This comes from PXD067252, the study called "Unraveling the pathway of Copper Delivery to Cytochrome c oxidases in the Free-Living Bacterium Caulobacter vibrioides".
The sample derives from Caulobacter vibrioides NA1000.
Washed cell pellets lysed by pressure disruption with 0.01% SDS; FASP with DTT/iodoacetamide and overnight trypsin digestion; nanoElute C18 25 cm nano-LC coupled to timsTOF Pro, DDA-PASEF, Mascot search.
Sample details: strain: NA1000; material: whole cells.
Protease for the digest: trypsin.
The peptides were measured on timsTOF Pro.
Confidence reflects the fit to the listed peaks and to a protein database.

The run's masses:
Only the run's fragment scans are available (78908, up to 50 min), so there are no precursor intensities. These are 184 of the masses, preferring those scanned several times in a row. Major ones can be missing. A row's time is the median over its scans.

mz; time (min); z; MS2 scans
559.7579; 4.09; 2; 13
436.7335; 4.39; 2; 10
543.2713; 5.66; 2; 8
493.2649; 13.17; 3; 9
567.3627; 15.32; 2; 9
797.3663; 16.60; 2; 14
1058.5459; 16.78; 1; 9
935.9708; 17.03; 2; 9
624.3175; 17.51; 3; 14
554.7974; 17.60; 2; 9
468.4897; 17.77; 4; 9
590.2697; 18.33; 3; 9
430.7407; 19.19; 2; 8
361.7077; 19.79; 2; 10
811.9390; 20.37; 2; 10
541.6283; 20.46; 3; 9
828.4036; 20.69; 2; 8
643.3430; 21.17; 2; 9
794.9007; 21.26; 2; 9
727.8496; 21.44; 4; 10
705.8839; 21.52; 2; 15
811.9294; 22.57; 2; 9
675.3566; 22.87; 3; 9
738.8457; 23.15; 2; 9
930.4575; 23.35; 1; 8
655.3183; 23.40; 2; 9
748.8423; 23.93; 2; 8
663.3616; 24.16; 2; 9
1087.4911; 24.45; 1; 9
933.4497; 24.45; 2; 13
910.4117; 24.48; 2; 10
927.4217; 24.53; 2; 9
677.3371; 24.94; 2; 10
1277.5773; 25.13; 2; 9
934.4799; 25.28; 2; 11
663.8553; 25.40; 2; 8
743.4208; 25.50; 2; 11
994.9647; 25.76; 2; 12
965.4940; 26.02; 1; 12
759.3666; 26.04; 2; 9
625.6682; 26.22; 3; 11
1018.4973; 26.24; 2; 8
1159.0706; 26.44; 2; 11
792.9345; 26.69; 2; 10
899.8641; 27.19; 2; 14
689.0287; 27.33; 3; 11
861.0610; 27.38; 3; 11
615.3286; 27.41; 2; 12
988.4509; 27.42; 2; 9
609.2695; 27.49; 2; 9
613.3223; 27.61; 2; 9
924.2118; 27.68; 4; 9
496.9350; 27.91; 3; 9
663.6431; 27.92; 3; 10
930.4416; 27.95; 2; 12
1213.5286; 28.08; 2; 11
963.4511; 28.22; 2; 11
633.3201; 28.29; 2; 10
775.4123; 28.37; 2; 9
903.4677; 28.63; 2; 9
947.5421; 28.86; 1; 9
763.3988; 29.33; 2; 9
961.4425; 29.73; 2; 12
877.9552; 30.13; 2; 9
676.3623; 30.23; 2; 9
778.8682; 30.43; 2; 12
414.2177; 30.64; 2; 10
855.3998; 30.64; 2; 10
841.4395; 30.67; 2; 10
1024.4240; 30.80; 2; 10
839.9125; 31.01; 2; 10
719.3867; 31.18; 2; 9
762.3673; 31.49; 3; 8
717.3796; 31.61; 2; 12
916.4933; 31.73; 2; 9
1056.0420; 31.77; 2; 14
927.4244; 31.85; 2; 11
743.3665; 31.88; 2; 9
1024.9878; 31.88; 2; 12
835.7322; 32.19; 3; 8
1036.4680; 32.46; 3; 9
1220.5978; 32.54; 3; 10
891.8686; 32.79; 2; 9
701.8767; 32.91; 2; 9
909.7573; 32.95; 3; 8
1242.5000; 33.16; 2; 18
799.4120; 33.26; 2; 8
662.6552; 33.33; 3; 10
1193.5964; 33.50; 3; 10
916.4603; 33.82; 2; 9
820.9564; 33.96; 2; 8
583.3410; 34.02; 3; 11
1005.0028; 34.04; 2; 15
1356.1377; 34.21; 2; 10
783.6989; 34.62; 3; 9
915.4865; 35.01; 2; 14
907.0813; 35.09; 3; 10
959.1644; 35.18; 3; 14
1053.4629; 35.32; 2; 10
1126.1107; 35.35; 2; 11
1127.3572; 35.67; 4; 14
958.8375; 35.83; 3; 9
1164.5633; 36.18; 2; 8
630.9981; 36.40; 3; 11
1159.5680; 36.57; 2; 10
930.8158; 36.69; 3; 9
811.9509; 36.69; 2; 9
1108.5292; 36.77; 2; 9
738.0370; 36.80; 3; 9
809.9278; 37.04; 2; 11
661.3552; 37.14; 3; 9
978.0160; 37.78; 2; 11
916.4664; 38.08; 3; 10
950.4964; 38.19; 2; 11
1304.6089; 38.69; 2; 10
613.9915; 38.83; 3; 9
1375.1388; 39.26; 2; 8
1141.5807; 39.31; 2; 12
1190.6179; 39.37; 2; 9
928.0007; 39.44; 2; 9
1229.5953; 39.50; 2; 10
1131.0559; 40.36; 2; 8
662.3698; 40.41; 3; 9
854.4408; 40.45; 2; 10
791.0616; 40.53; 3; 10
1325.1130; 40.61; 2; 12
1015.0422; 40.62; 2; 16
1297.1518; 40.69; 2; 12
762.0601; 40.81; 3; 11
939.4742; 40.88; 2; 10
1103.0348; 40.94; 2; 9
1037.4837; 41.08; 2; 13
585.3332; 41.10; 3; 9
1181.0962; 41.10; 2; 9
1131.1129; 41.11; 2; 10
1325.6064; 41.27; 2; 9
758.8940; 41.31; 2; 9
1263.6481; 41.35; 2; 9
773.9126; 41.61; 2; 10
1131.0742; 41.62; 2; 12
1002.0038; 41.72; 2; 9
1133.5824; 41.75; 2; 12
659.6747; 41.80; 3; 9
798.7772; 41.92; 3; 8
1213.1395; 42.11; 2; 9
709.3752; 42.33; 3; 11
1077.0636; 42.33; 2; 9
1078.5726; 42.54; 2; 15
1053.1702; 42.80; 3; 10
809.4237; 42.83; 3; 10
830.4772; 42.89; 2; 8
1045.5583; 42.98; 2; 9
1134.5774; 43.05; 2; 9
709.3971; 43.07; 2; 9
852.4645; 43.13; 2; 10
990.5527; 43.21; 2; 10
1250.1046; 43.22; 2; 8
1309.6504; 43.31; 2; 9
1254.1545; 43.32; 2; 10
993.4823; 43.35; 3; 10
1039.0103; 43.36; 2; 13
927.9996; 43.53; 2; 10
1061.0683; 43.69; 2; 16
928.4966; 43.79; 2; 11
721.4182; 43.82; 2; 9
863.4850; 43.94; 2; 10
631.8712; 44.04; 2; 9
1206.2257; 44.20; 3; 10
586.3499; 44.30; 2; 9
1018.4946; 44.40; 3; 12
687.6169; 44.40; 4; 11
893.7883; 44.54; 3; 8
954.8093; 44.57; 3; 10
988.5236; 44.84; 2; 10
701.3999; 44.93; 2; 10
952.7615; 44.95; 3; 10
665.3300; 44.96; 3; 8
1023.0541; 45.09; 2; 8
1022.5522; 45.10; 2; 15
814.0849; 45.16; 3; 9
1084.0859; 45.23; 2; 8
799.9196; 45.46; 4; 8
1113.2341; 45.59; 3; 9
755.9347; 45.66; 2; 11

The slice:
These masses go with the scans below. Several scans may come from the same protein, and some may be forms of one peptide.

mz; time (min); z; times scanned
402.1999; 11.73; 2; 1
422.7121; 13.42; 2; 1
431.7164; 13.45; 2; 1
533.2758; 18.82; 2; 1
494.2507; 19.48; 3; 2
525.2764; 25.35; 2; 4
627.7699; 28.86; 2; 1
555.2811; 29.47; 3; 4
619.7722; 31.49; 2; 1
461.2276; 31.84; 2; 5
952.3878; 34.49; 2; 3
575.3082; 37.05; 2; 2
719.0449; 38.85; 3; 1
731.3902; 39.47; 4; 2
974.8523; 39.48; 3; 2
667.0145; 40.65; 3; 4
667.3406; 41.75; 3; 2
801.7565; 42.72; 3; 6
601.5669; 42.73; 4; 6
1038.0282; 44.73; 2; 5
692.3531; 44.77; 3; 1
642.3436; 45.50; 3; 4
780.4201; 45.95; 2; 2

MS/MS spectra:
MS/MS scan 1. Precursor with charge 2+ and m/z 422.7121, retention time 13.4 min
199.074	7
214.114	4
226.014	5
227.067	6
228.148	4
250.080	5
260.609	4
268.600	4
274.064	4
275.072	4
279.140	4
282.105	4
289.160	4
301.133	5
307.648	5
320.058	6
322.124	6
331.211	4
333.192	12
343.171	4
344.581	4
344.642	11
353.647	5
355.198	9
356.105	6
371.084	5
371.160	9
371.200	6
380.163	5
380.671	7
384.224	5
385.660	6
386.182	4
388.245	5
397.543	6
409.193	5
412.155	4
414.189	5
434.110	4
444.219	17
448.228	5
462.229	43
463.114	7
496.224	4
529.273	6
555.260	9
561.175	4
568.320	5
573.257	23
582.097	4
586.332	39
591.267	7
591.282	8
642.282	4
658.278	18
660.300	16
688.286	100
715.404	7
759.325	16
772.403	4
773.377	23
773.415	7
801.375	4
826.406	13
Fragment matches:
y3	333.192
y4	462.229
y5	591.267
y6	660.300
y7	773.377
y4-H2O	444.219
y5-H2O	573.257
y6-H2O	642.282
Candidates:
1. ALS(-h2o)EETGR	0.45
2. ALSE(-h2o)ETGR	0.40
Protein: Bifunctional protein PutA (putA, A0A0H3C5Q1)

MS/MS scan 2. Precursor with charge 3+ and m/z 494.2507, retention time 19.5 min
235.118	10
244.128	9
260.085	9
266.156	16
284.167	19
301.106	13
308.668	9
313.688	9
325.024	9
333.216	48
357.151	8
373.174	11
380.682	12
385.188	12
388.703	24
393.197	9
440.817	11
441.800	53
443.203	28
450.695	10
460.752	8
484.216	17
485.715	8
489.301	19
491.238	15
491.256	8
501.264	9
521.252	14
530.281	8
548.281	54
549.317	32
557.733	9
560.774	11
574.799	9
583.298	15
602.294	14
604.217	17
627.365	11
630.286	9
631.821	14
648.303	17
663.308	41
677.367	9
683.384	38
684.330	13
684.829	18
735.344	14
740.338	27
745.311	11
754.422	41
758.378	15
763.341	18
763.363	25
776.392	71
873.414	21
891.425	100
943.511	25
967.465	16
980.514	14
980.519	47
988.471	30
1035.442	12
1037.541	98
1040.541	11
Fragment matches:
y3	333.216
y5	489.301
y6++	313.688
y7	683.384
y8	754.422
y10	980.514
y11	1037.541
y13++	583.298
y15++	684.330
b4	373.174
y13-NH3++	574.799
y14-H2O++	631.821
int GVS	244.128
y15++ isotope	684.829
Candidates:
1. LSN(deam)GAGPEAGHGVSVK	0.95
Protein: Bifunctional protein PutA (putA, A0A0H3C5Q1)

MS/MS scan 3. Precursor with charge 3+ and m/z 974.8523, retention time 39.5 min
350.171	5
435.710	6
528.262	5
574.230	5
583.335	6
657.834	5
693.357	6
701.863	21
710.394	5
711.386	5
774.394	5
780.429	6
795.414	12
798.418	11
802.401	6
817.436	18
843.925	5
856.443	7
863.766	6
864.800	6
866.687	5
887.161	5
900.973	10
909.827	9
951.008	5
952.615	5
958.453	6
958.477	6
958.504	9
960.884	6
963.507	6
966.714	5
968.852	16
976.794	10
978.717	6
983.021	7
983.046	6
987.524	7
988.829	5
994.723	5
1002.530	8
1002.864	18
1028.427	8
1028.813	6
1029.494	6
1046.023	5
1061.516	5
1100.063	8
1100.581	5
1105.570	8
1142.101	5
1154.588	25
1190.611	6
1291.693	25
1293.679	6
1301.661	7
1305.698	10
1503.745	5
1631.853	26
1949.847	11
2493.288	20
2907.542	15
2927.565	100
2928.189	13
Fragment matches:
y12	1291.693
y13++	710.394
y18++	983.046
b6	583.335
b8	795.414
b9	958.477
b10++	528.262
b11	1154.588
b12	1301.661
b13++	701.863
b14	1503.745
b15	1631.853
b18++	951.008
y10-H2O	1105.570
b13-NH3++	693.357
b16-NH3++	856.443
b21-NH3++	1100.063
p-H2O+++	968.852
int FTT	350.171
Candidates:
1. AQVAGRPDYPVFTTKPATDLSYLVNAK	0.90
Protein: Bifunctional protein PutA (putA, A0A0H3C5Q1)

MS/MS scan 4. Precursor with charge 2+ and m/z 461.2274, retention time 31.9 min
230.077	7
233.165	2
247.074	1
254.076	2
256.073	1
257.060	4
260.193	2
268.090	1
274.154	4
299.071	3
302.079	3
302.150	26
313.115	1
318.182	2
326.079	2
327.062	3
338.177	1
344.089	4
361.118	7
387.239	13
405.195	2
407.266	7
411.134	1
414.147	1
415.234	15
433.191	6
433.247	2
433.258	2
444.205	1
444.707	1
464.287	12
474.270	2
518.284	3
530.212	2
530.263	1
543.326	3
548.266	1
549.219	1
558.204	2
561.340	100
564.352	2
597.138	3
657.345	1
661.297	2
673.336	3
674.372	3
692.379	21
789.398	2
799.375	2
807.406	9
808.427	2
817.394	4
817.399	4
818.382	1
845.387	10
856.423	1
Fragment matches:
y3	407.266
y4	464.287
y5	561.340
y6	692.379
y7	807.406
b2	230.077
b3	361.118
y6-NH3++	338.177
y7-H2O	789.398
b3-NH3	344.089
int DM	247.074
int PGF	302.150
int GFI	318.182
int PGFI	415.234
int MPGF	433.191
Candidates:
1. NDMPGFIK	0.99
Protein: Bifunctional protein PutA (putA, A0A0H3C5Q1)

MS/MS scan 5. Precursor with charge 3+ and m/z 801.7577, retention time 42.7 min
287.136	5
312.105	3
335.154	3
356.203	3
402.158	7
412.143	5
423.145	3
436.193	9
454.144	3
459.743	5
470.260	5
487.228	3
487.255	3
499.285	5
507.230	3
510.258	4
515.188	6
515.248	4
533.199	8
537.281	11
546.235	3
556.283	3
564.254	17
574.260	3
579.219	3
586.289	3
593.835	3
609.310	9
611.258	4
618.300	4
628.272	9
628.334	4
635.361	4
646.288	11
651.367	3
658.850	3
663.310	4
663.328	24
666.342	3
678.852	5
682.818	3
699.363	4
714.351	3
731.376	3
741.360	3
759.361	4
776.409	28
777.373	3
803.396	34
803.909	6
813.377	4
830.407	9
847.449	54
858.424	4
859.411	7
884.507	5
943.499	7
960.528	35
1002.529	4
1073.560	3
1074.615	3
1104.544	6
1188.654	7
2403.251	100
Fragment matches:
y7	803.396
y9	1002.529
y10	1073.560
y10++	537.281
y11++	593.835
b4	564.254
b8++	459.743
b10	1104.544
b11++	609.310
y3-NH3	402.158
y13-NH3++	699.363
b4-H2O	546.235
Candidates:
1. YRDEAAVIADLLAAKPLSSEDR	0.90
Protein: Bifunctional protein PutA (putA, A0A0H3C5Q1)

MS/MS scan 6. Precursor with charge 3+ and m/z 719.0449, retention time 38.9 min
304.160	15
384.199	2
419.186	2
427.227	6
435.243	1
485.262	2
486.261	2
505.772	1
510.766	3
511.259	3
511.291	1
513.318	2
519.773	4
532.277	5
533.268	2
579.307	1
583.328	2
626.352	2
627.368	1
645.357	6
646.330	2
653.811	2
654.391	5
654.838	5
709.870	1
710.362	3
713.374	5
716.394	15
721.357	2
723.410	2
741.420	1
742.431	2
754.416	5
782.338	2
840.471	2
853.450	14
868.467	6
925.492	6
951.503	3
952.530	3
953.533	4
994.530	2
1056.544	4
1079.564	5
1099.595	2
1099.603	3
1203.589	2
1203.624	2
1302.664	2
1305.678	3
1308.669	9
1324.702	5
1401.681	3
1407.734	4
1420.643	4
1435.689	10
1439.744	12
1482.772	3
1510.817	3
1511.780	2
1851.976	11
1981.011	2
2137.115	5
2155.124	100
Fragment matches:
y2	304.160
y3	419.186
y4	532.277
y5	645.357
y6	716.394
y7	853.450
y7++	427.227
y8	952.530
y9	1099.595
b5	626.352
b7	754.416
b8	868.467
b9++	485.262
b10	1056.544
b11	1203.624
b12	1302.664
b13	1439.744
b17	1851.976
b18	1981.011
y14-H2O	1511.780
b9-H2O	951.503
b10-H2O++	519.773
a8	840.471
p-NH3+++	713.374
p	2155.124
Candidates:
1. RLLENGANTSFVHALLDER	0.99
Protein: Bifunctional protein PutA (putA, A0A0H3C5Q1)

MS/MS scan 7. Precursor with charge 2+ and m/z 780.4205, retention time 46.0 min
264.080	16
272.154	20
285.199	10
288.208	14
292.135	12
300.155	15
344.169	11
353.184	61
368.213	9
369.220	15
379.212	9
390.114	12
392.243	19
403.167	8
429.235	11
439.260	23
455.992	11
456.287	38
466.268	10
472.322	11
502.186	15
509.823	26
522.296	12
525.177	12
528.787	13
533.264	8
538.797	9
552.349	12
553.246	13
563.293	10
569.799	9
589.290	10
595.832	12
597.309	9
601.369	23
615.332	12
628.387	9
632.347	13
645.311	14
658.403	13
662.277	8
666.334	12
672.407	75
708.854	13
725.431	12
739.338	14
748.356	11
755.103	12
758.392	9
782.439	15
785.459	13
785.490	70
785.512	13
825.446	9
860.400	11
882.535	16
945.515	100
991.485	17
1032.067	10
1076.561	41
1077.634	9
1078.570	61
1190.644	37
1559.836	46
Fragment matches:
y2	288.208
y4	472.322
y5	601.369
y6	672.407
y7	785.490
y8	945.515
y9	1076.561
b3	300.155
b4-H2O	353.184
b5-H2O	466.268
b6-H2O	597.309
p	1559.836
Candidates:
1. EGLALMC(cam)LAEALLR	0.99
Protein: Bifunctional protein PutA (putA, A0A0H3C5Q1)

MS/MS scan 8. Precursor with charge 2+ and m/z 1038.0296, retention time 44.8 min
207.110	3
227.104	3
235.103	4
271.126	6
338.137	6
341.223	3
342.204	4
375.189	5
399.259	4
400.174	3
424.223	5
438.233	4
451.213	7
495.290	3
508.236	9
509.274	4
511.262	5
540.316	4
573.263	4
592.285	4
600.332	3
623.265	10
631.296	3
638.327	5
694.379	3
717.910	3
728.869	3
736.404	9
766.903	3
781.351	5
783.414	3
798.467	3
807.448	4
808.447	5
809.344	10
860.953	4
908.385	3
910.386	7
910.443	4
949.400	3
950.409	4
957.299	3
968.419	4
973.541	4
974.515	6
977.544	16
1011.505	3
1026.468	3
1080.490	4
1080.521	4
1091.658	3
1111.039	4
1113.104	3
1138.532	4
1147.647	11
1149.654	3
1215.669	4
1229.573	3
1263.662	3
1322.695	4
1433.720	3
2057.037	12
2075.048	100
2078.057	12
Fragment matches:
y3	438.233
y4	509.274
y6	736.404
y7	807.448
y9	977.544
y11	1147.647
b2	227.104
y14-NH3++	766.903
b3-H2O	338.137
b4-H2O	451.213
b5-H2O	508.236
b6-H2O	623.265
b7-H2O	809.344
b8-H2O	910.386
b10-H2O	1080.490
p	2075.048
Candidates:
1. EPELGDWTGLGLAVQAYQK	0.90
Protein: Bifunctional protein PutA (putA, A0A0H3C5Q1)

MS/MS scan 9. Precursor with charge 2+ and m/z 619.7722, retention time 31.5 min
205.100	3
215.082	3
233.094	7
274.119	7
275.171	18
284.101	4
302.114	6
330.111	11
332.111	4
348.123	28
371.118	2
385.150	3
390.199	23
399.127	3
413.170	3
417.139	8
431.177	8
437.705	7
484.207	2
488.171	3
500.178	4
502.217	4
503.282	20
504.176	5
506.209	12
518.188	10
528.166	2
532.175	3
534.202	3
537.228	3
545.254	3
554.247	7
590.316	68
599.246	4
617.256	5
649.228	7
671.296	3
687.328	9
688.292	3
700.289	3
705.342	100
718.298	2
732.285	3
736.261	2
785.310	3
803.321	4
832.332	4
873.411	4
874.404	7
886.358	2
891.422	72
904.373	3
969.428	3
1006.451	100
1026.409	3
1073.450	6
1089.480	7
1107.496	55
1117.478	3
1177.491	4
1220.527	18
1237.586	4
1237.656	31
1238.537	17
Fragment matches:
y3	275.171
y4	390.199
y5	503.282
y6	590.316
y7	705.342
y8	891.422
y9	1006.451
y10	1107.496
y10++	554.247
b2	233.094
b3	348.123
b4	534.202
b5	649.228
b6	736.261
y7-H2O	687.328
y8-H2O	873.411
y8-NH3++	437.705
y10-H2O	1089.480
b2-H2O	215.082
b3-H2O	330.111
a2	205.100
a4	506.209
p	1238.537
int DW-CO	274.119
int DW	302.114
int DWD	417.139
int DSLD	431.177
int DWDS	504.176
int TDWD	518.188
Candidates:
1. MTDWDSLDAGK	0.99
Protein: Bifunctional protein PutA (putA, A0A0H3C5Q1)

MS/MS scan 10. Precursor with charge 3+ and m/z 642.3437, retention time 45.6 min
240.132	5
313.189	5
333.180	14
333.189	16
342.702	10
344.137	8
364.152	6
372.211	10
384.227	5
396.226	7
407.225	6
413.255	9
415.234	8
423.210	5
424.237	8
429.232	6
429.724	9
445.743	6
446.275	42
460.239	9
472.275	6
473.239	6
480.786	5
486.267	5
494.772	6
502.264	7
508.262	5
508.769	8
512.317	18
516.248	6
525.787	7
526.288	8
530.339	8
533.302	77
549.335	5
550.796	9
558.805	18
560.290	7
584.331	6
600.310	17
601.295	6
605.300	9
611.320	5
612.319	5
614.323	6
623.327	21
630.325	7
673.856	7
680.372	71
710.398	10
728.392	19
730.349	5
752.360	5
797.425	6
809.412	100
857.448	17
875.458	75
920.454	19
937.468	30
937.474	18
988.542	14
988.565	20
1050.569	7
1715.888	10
Fragment matches:
y3	333.189
y4	446.275
y5	533.302
y6	680.372
y7	809.412
y8	937.474
y9	1050.569
y9++	525.787
b4	413.255
b5	512.317
b7	728.392
b8	875.458
b9	988.542
b9++	494.772
b10++	558.805
b11++	623.327
y8-NH3	920.454
y8-H2O++	460.239
y14-H2O++	797.425
b2-NH3	240.132
b4-NH3	396.226
b8-H2O	857.448
b8-H2O++	429.232
b8-NH3++	429.724
b9-NH3++	486.267
b11-H2O++	614.323
int ESF	364.152
y9++ isotope	526.288
Candidates:
1. KQGVVESFLQEFSLGTR	0.99
Protein: Bifunctional protein PutA (putA, A0A0H3C5Q1)

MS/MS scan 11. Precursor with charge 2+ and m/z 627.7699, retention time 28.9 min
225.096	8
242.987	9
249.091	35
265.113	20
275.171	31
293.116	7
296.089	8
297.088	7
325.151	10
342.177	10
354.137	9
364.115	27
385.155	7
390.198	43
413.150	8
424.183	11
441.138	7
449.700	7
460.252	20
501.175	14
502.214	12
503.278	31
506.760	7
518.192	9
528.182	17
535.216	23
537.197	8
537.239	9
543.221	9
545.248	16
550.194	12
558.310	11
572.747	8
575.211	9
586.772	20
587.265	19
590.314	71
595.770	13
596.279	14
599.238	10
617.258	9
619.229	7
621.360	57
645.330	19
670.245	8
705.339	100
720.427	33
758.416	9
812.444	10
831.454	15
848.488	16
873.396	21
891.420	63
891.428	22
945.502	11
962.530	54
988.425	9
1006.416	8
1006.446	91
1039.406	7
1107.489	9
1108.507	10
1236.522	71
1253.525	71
Relative to scan 9, the neutral mass is about 16.00 Da heavier. Recurring here: scan 9's y3, y4, y5, y6, y7, y8, y9 and y10. Moved by the same mass: scan 9's b2 to 249.091, b3 to 364.115, b4 to 550.194.
Fragment matches:
y3	275.171
y4	390.198
y5	503.278
y6	590.314
y7	705.339
y8	891.420
y9	1006.446
y10	1107.489
b2	249.091
b3	364.115
b4	550.194
y8-H2O	873.396
y9-H2O	988.425
y10-H2O++	545.248
p-CH4SO++	595.770
Candidates:
1. M(ox)TDWDSLDAGK	0.99
Protein: Bifunctional protein PutA (putA, A0A0H3C5Q1)
Looks chimeric with: YENQVYTLPK/2 at m/z 627.82, with b4 535.216, y5 621.360, y6 720.427, y7 848.488, y8 962.530

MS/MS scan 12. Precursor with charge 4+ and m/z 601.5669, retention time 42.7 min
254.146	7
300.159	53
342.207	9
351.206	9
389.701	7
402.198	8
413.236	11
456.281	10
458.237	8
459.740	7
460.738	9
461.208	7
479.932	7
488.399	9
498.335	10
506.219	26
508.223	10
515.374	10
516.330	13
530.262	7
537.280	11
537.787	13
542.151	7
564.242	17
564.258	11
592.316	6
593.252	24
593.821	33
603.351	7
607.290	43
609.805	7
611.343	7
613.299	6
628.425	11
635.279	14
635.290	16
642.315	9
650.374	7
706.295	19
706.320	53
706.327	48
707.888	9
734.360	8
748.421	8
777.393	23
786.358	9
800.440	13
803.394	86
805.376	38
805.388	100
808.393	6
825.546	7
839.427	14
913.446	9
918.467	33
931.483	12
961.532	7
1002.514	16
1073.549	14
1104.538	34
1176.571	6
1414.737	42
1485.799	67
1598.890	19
Same neutral mass as scan 5, in a different charge state and at about the same time. Shared peaks include scan 5's b4, b8++, b10, y7, y9, y10, y10++ and y11++.
Fragment matches:
y4	506.219
y5	593.252
y6	706.327
y7	803.394
y7++	402.198
y8	931.483
y9	1002.514
y10	1073.549
y10++	537.280
y11++	593.821
y12++	650.374
y13	1414.737
y13++	707.888
y14	1485.799
y15	1598.890
b4	564.242
b5	635.279
b6	706.320
b7	805.388
b8	918.467
b8++	459.740
b10	1104.538
y7-NH3	786.358
a7	777.393
int IADL	413.236
y10++ isotope	537.787
Candidates:
1. YRDEAAVIADLLAAKPLSSEDR	0.99
Protein: Bifunctional protein PutA (putA, A0A0H3C5Q1)

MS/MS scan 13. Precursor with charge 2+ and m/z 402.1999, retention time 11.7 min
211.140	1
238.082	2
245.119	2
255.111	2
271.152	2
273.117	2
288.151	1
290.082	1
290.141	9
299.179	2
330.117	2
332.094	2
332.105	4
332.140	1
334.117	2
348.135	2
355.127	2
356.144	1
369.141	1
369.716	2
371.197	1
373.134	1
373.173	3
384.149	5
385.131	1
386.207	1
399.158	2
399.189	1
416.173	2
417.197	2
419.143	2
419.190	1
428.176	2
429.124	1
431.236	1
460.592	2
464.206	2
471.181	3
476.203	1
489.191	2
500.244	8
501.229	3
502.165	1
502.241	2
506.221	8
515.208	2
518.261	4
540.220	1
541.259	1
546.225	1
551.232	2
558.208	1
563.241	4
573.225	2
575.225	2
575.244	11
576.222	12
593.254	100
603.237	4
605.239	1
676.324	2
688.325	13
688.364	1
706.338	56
Against scan 12, this peptide measures about 1599.85 Da lighter. Shared peaks include that scan's y4, y5 and y6.
Fragment matches:
y3	419.190
y4	506.221
y5	593.254
y6	706.338
y2-NH3	273.117
y4-NH3	489.191
y5-H2O	575.244
y5-NH3	576.222
y6-H2O	688.325
int LSSE	417.197
int SSED	419.143
Candidates:
1. PLSSEDR	0.99
Protein: Bifunctional protein PutA (putA, A0A0H3C5Q1)

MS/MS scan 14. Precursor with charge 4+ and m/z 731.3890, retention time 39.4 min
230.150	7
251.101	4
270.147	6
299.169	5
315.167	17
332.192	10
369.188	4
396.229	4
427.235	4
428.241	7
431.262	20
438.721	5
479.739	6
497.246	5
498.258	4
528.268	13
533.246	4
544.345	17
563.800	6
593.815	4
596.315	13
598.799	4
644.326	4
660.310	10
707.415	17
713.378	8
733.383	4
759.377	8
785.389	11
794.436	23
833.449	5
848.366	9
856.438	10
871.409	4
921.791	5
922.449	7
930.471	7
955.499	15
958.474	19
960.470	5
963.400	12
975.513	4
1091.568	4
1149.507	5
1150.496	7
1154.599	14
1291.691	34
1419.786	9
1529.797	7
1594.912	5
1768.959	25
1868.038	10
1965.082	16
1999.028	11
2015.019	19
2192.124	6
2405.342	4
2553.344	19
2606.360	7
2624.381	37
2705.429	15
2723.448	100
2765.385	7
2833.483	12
The same neutral mass as scan 3, at another charge and at about the same time. Shared peaks include scan 3's b9, b10++, b11 and y12.
Fragment matches:
y3	332.192
y4	431.262
y5	544.345
y6	707.415
y7	794.436
y12	1291.691
y13	1419.786
y16	1768.959
y17	1868.038
y18	1965.082
y23	2553.344
y24	2624.381
y25	2723.448
b3	299.169
b5	427.235
b9	958.474
b9++	479.739
b10++	528.268
b11	1154.599
b25	2705.429
y3-NH3	315.167
y24-H2O	2606.360
y26-H2O	2833.483
b16-NH3++	856.438
b19-NH3	1999.028
int TK	230.150
int SY	251.101
int PAT	270.147
int RPD	369.188
int PATDL	498.258
Candidates:
1. AQVAGRPDYPVFTTKPATDLSYLVNAK	0.99
Protein: Bifunctional protein PutA (putA, A0A0H3C5Q1)

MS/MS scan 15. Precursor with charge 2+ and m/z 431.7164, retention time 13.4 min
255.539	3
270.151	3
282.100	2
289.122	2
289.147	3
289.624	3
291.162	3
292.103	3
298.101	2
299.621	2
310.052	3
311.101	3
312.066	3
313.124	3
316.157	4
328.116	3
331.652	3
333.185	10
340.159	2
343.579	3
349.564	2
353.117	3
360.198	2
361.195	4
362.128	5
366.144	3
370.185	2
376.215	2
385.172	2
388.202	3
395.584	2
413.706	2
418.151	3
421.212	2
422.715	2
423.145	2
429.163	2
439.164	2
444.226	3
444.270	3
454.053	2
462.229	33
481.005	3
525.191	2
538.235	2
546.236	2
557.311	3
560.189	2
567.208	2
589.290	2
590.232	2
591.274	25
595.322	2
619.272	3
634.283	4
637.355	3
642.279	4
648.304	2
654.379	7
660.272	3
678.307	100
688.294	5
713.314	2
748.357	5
Fragment matches:
y3	333.185
y4	462.229
y5	591.274
y6	678.307
y3-NH3	316.157
y4-H2O	444.226
p-H2O++	422.715
Candidates:
1. ALSEETGR	0.98
Protein: Bifunctional protein PutA (putA, A0A0H3C5Q1)

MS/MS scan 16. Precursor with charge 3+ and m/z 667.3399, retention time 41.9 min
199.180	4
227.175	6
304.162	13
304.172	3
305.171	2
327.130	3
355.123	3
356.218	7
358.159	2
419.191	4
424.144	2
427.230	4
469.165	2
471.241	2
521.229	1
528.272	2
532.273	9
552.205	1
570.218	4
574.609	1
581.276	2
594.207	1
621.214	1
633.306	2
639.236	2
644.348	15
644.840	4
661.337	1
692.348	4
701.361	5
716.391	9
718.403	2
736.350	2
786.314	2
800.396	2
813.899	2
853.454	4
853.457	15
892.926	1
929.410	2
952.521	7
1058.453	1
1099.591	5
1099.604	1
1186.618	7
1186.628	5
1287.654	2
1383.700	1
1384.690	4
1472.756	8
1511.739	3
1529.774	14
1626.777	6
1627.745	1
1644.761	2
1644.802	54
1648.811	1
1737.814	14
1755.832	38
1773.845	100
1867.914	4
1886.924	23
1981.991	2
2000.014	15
Relative to scan 6, the neutral mass is about 155.12 Da lighter. The peaks in common include scan 6's y2, y3, y4, y6, y7, y7++, y8 and y9. Moved by the same mass: scan 6's b5 to 471.241 (b4 here).
Fragment matches:
y2	304.162
y3	419.191
y4	532.273
y6	716.391
y7	853.454
y7++	427.230
y8	952.521
y9	1099.591
y10	1186.618
y12++	701.361
y13	1472.756
y14	1529.774
y15	1644.802
y16	1773.845
y17	1886.924
b2	227.175
b3	356.218
b4	471.241
b5	528.272
y12-H2O	1383.700
y12-NH3	1384.690
y12-H2O++	692.348
y15-H2O	1626.777
y15-H2O++	813.899
y16-H2O	1755.832
a2	199.180
p-H2O+++	661.337
p	2000.014
int LEN(deam)	358.159
Candidates:
1. LLEN(deam)GANTSFVHALLDER	0.99
Protein: Bifunctional protein PutA (putA, A0A0H3C5Q1)

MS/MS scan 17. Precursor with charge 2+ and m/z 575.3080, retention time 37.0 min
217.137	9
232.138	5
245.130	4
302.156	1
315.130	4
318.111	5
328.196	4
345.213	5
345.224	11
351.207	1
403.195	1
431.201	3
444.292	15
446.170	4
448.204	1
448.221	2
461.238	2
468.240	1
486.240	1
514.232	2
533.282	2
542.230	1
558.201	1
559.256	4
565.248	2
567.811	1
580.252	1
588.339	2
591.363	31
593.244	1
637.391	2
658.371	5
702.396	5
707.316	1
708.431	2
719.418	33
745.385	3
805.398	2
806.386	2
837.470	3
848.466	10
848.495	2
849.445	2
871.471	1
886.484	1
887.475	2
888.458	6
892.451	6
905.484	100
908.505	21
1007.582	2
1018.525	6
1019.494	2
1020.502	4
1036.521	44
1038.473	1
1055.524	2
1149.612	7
Fragment matches:
y2	232.138
y3	345.224
y4	444.292
y5	591.363
y6	719.418
y7	848.466
y8	905.484
y9	1036.521
b2	245.130
b3	302.156
b4	431.201
b5	559.256
b7	805.398
y3-NH3	328.196
y6-NH3	702.396
y8-H2O	887.475
y8-NH3	888.458
y9-H2O	1018.525
y9-NH3	1019.494
b5-NH3	542.230
a2	217.137
p	1149.612
int GEQ	315.130
int MGE	318.111
int MGEQ	446.170
Candidates:
1. IMGEQFVLGR	0.99
Protein: Bifunctional protein PutA (putA, A0A0H3C5Q1)

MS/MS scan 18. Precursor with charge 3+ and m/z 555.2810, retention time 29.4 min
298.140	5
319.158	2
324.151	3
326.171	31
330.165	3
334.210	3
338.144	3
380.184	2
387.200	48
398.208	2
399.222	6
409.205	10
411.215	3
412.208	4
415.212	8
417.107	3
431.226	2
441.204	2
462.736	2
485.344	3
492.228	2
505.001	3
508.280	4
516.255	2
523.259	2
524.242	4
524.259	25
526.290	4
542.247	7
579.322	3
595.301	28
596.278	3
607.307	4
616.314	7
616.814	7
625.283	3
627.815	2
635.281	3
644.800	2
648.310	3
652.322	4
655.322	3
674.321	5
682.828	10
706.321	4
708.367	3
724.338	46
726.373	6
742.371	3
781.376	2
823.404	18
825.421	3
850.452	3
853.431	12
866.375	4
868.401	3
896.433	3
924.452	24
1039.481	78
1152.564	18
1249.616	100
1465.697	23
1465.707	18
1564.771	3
Fragment matches:
y3	387.200
y4	524.259
y5	595.301
y6	724.338
y7	823.404
y7++	412.208
y8	924.452
y8++	462.736
y9	1039.481
y10	1152.564
y11	1249.616
y12++	682.828
y13	1465.697
y14	1564.771
y6-H2O	706.321
y11-H2O++	616.314
y12-NH3++	674.321
int DPI	326.171
int IDT	330.165
int EAH	338.144
int PIDTV	526.290
y11-H2O++ isotope	616.814
Candidates:
1. VVTDPIDTVEAHPDR	0.99
Protein: Bifunctional protein PutA (putA, A0A0H3C5Q1)

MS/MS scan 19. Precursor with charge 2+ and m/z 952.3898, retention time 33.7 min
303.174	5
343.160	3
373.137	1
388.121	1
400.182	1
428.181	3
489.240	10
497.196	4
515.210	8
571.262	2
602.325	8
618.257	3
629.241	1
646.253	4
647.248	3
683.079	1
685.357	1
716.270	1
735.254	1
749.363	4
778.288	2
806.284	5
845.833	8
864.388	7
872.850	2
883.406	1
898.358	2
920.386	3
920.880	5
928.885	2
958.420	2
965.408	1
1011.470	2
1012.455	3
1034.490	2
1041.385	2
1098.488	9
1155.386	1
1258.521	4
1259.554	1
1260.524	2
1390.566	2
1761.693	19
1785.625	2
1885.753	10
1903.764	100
Fragment matches:
y3	303.174
y5	489.240
y6	602.325
y7	749.363
y8	864.388
y9	1011.470
y10	1098.488
y11	1258.521
y15++	845.833
y16	1761.693
b4	343.160
b5	400.182
b6	515.210
b7	646.253
b8	806.284
y10-CH4SO	1034.490
y16-NH3++	872.850
b6-H2O	497.196
a7	618.257
a8	778.288
p-CH4SO++	920.386
p	1903.764
int AEGD	373.137
p-CH4SO++ isotope	920.880
Candidates:
1. AAAEGDMC(cam)SFDM(ox)LGEGAR	0.99
Protein: Bifunctional protein PutA (putA, A0A0H3C5Q1)

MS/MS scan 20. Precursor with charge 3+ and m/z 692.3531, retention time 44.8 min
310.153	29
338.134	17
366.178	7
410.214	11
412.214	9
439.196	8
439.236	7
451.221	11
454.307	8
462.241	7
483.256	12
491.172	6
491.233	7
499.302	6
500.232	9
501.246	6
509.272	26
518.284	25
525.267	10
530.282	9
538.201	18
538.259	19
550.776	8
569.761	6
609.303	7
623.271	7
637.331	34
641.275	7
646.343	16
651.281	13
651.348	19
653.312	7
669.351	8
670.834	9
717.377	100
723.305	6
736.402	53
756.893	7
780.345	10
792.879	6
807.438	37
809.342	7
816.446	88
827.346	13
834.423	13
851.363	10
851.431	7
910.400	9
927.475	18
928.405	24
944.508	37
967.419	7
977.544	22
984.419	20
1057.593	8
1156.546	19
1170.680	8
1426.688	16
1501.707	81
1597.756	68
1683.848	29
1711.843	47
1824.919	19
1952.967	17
The same neutral mass as scan 8, in a different charge state and at about the same time. The peaks in common include scan 8's y4, y6, y7 and y9.
Fragment matches:
y4	509.272
y5	637.331
y6	736.402
y7	807.438
y9	977.544
b6	641.275
b8	928.405
b3-H2O	338.134
b4-H2O	451.221
b6-H2O	623.271
b7-H2O	809.342
b8-H2O	910.400
b9-H2O	967.419
Candidates:
1. EPELGDWTGLGLAVQAYQK	0.90
Protein: Bifunctional protein PutA (putA, A0A0H3C5Q1)
Looks chimeric with: TAHEVLAELGHNNDPLLQVAQELEK/4 at m/z 692.86, with b3 310.153, b4 439.196, y4 518.284, b5 538.259, y5 646.343, b6 651.348, y6 717.377, y7 816.446, b8 851.431, y8 944.508, y9 1057.593, y10 1170.680, b14 1501.707, b16 1711.843, b17 1824.919

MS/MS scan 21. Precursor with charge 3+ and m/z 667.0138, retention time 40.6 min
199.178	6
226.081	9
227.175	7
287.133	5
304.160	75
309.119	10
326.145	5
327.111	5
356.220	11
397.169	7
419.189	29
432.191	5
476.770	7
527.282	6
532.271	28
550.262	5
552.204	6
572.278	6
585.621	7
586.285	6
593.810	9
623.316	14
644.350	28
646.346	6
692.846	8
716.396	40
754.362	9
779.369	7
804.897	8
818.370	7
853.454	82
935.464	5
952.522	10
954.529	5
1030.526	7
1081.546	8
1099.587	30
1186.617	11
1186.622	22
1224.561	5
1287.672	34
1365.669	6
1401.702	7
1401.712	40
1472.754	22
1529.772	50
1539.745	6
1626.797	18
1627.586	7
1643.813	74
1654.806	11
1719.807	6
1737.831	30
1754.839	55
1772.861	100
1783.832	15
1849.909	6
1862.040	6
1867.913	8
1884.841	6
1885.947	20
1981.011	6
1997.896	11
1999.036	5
Against scan 16, this peptide measures about 0.98 Da lighter. Recurring here: that scan's y4, y6, y7, y8, y9, y10, y13 and y14. Shifted by that mass: scan 16's b5 to 527.282, y15 to 1643.813, y16 to 1772.861, y17 to 1885.947.
Fragment matches:
y2	304.160
y3	419.189
y4	532.271
y6	716.396
y7	853.454
y8	952.522
y8++	476.770
y9	1099.587
y10	1186.622
y10++	593.810
y11	1287.672
y12	1401.712
y13	1472.754
y14	1529.772
y15	1643.813
y16	1772.861
y17	1885.947
b2	227.175
b3	356.220
b5	527.282
y2-NH3	287.133
y12-NH3++	692.846
y15-NH3	1626.797
y16-H2O	1754.839
y17-H2O	1867.913
a2	199.178
p	1999.036
Candidates:
1. LLENGANTSFVHALLDER	0.99
Protein: Bifunctional protein PutA (putA, A0A0H3C5Q1)

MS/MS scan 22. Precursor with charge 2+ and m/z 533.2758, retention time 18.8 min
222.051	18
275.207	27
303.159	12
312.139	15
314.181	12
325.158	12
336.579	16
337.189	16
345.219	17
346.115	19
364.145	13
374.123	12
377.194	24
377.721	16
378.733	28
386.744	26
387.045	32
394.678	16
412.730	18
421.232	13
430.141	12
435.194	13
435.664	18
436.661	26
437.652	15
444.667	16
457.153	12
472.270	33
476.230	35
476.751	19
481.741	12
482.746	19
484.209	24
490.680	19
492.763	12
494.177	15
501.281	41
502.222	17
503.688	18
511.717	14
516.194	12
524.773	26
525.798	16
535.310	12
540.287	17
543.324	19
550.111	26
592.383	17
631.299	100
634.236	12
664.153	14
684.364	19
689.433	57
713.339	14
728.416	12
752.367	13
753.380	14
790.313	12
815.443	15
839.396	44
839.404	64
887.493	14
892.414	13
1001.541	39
Fragment matches:
y2	275.207
y5	592.383
y6	689.433
y6++	345.219
y8-CH4SO	887.493
Candidates:
1. NDM(ox)PGFIKK	0.90
Protein: Bifunctional protein PutA (putA, A0A0H3C5Q1)

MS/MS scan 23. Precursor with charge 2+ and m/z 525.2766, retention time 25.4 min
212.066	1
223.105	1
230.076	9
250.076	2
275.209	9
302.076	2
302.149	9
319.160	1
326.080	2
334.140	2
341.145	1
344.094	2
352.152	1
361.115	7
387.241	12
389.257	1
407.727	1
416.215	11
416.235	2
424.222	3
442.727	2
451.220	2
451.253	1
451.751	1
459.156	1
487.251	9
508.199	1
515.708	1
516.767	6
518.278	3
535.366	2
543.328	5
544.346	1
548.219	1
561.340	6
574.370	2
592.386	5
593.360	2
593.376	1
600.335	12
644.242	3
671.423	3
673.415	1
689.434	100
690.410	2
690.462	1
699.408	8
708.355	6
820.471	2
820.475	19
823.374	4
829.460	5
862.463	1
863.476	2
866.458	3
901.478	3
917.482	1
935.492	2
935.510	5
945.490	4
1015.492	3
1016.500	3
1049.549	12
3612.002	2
Compared with scan 22, the neutral mass is about 16.00 Da lighter. The peaks in common include that scan's y2, y5 and y6.
Fragment matches:
y2	275.209
y4	535.366
y5	592.386
y6	689.434
y7	820.475
y8	935.510
b2	230.076
b3	361.115
y8-H2O	917.482
b2-H2O	212.066
b3-NH3	344.094
b6-H2O	644.242
p-NH3++	516.767
p	1049.549
int PGF	302.149
int FIK	389.257
int PGFIK	543.328
Candidates:
1. NDMPGFIKK	0.99
Protein: Bifunctional protein PutA (putA, A0A0H3C5Q1)
Looks chimeric with: TSYVIAPDGK/2 at m/z 525.78, with y3 319.160, b3 352.152, y4 416.215, b4 451.220, y5 487.251, y6 600.335, y7 699.408, y8 862.463

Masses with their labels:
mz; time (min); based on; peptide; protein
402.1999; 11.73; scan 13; PLSSEDR; putA
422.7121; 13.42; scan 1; ALS(-h2o)EETGR (site uncertain); putA
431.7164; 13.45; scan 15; ALSEETGR; putA
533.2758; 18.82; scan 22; NDM(ox)PGFIKK; putA
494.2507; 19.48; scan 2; LSN(deam)GAGPEAGHGVSVK; putA
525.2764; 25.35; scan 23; NDMPGFIKK; putA
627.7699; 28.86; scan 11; M(ox)TDWDSLDAGK; putA
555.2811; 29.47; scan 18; VVTDPIDTVEAHPDR; putA
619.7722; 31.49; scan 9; MTDWDSLDAGK; putA
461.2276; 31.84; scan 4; NDMPGFIK; putA
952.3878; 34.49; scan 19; AAAEGDMC(cam)SFDM(ox)LGEGAR; putA
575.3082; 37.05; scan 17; IMGEQFVLGR; putA
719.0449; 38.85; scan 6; RLLENGANTSFVHALLDER; putA
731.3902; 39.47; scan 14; AQVAGRPDYPVFTTKPATDLSYLVNAK; putA
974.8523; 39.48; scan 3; AQVAGRPDYPVFTTKPATDLSYLVNAK; putA
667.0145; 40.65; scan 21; LLENGANTSFVHALLDER; putA
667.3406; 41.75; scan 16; LLEN(deam)GANTSFVHALLDER; putA
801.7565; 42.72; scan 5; YRDEAAVIADLLAAKPLSSEDR; putA
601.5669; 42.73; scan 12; YRDEAAVIADLLAAKPLSSEDR; putA
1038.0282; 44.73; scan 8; EPELGDWTGLGLAVQAYQK; putA
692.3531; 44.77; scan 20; EPELGDWTGLGLAVQAYQK; putA
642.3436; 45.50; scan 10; KQGVVESFLQEFSLGTR; putA
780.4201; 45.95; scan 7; EGLALMC(cam)LAEALLR; putA

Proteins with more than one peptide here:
- Scans 1, 2, 3, 4, 5, 6, 7, 8, 9, 10, 11, 12, 13, 14, 15, 16, 17, 18, 19, 20, 21, 22 and 23: 16 peptides of Bifunctional protein PutA (putA, A0A0H3C5Q1). These scans cover residues 1-33, 53-83, 137-145, 165-174, 183-200, 222-237, 298-316, 327-334, 353-379, 458-476 and 482-496 of its 1029 residues.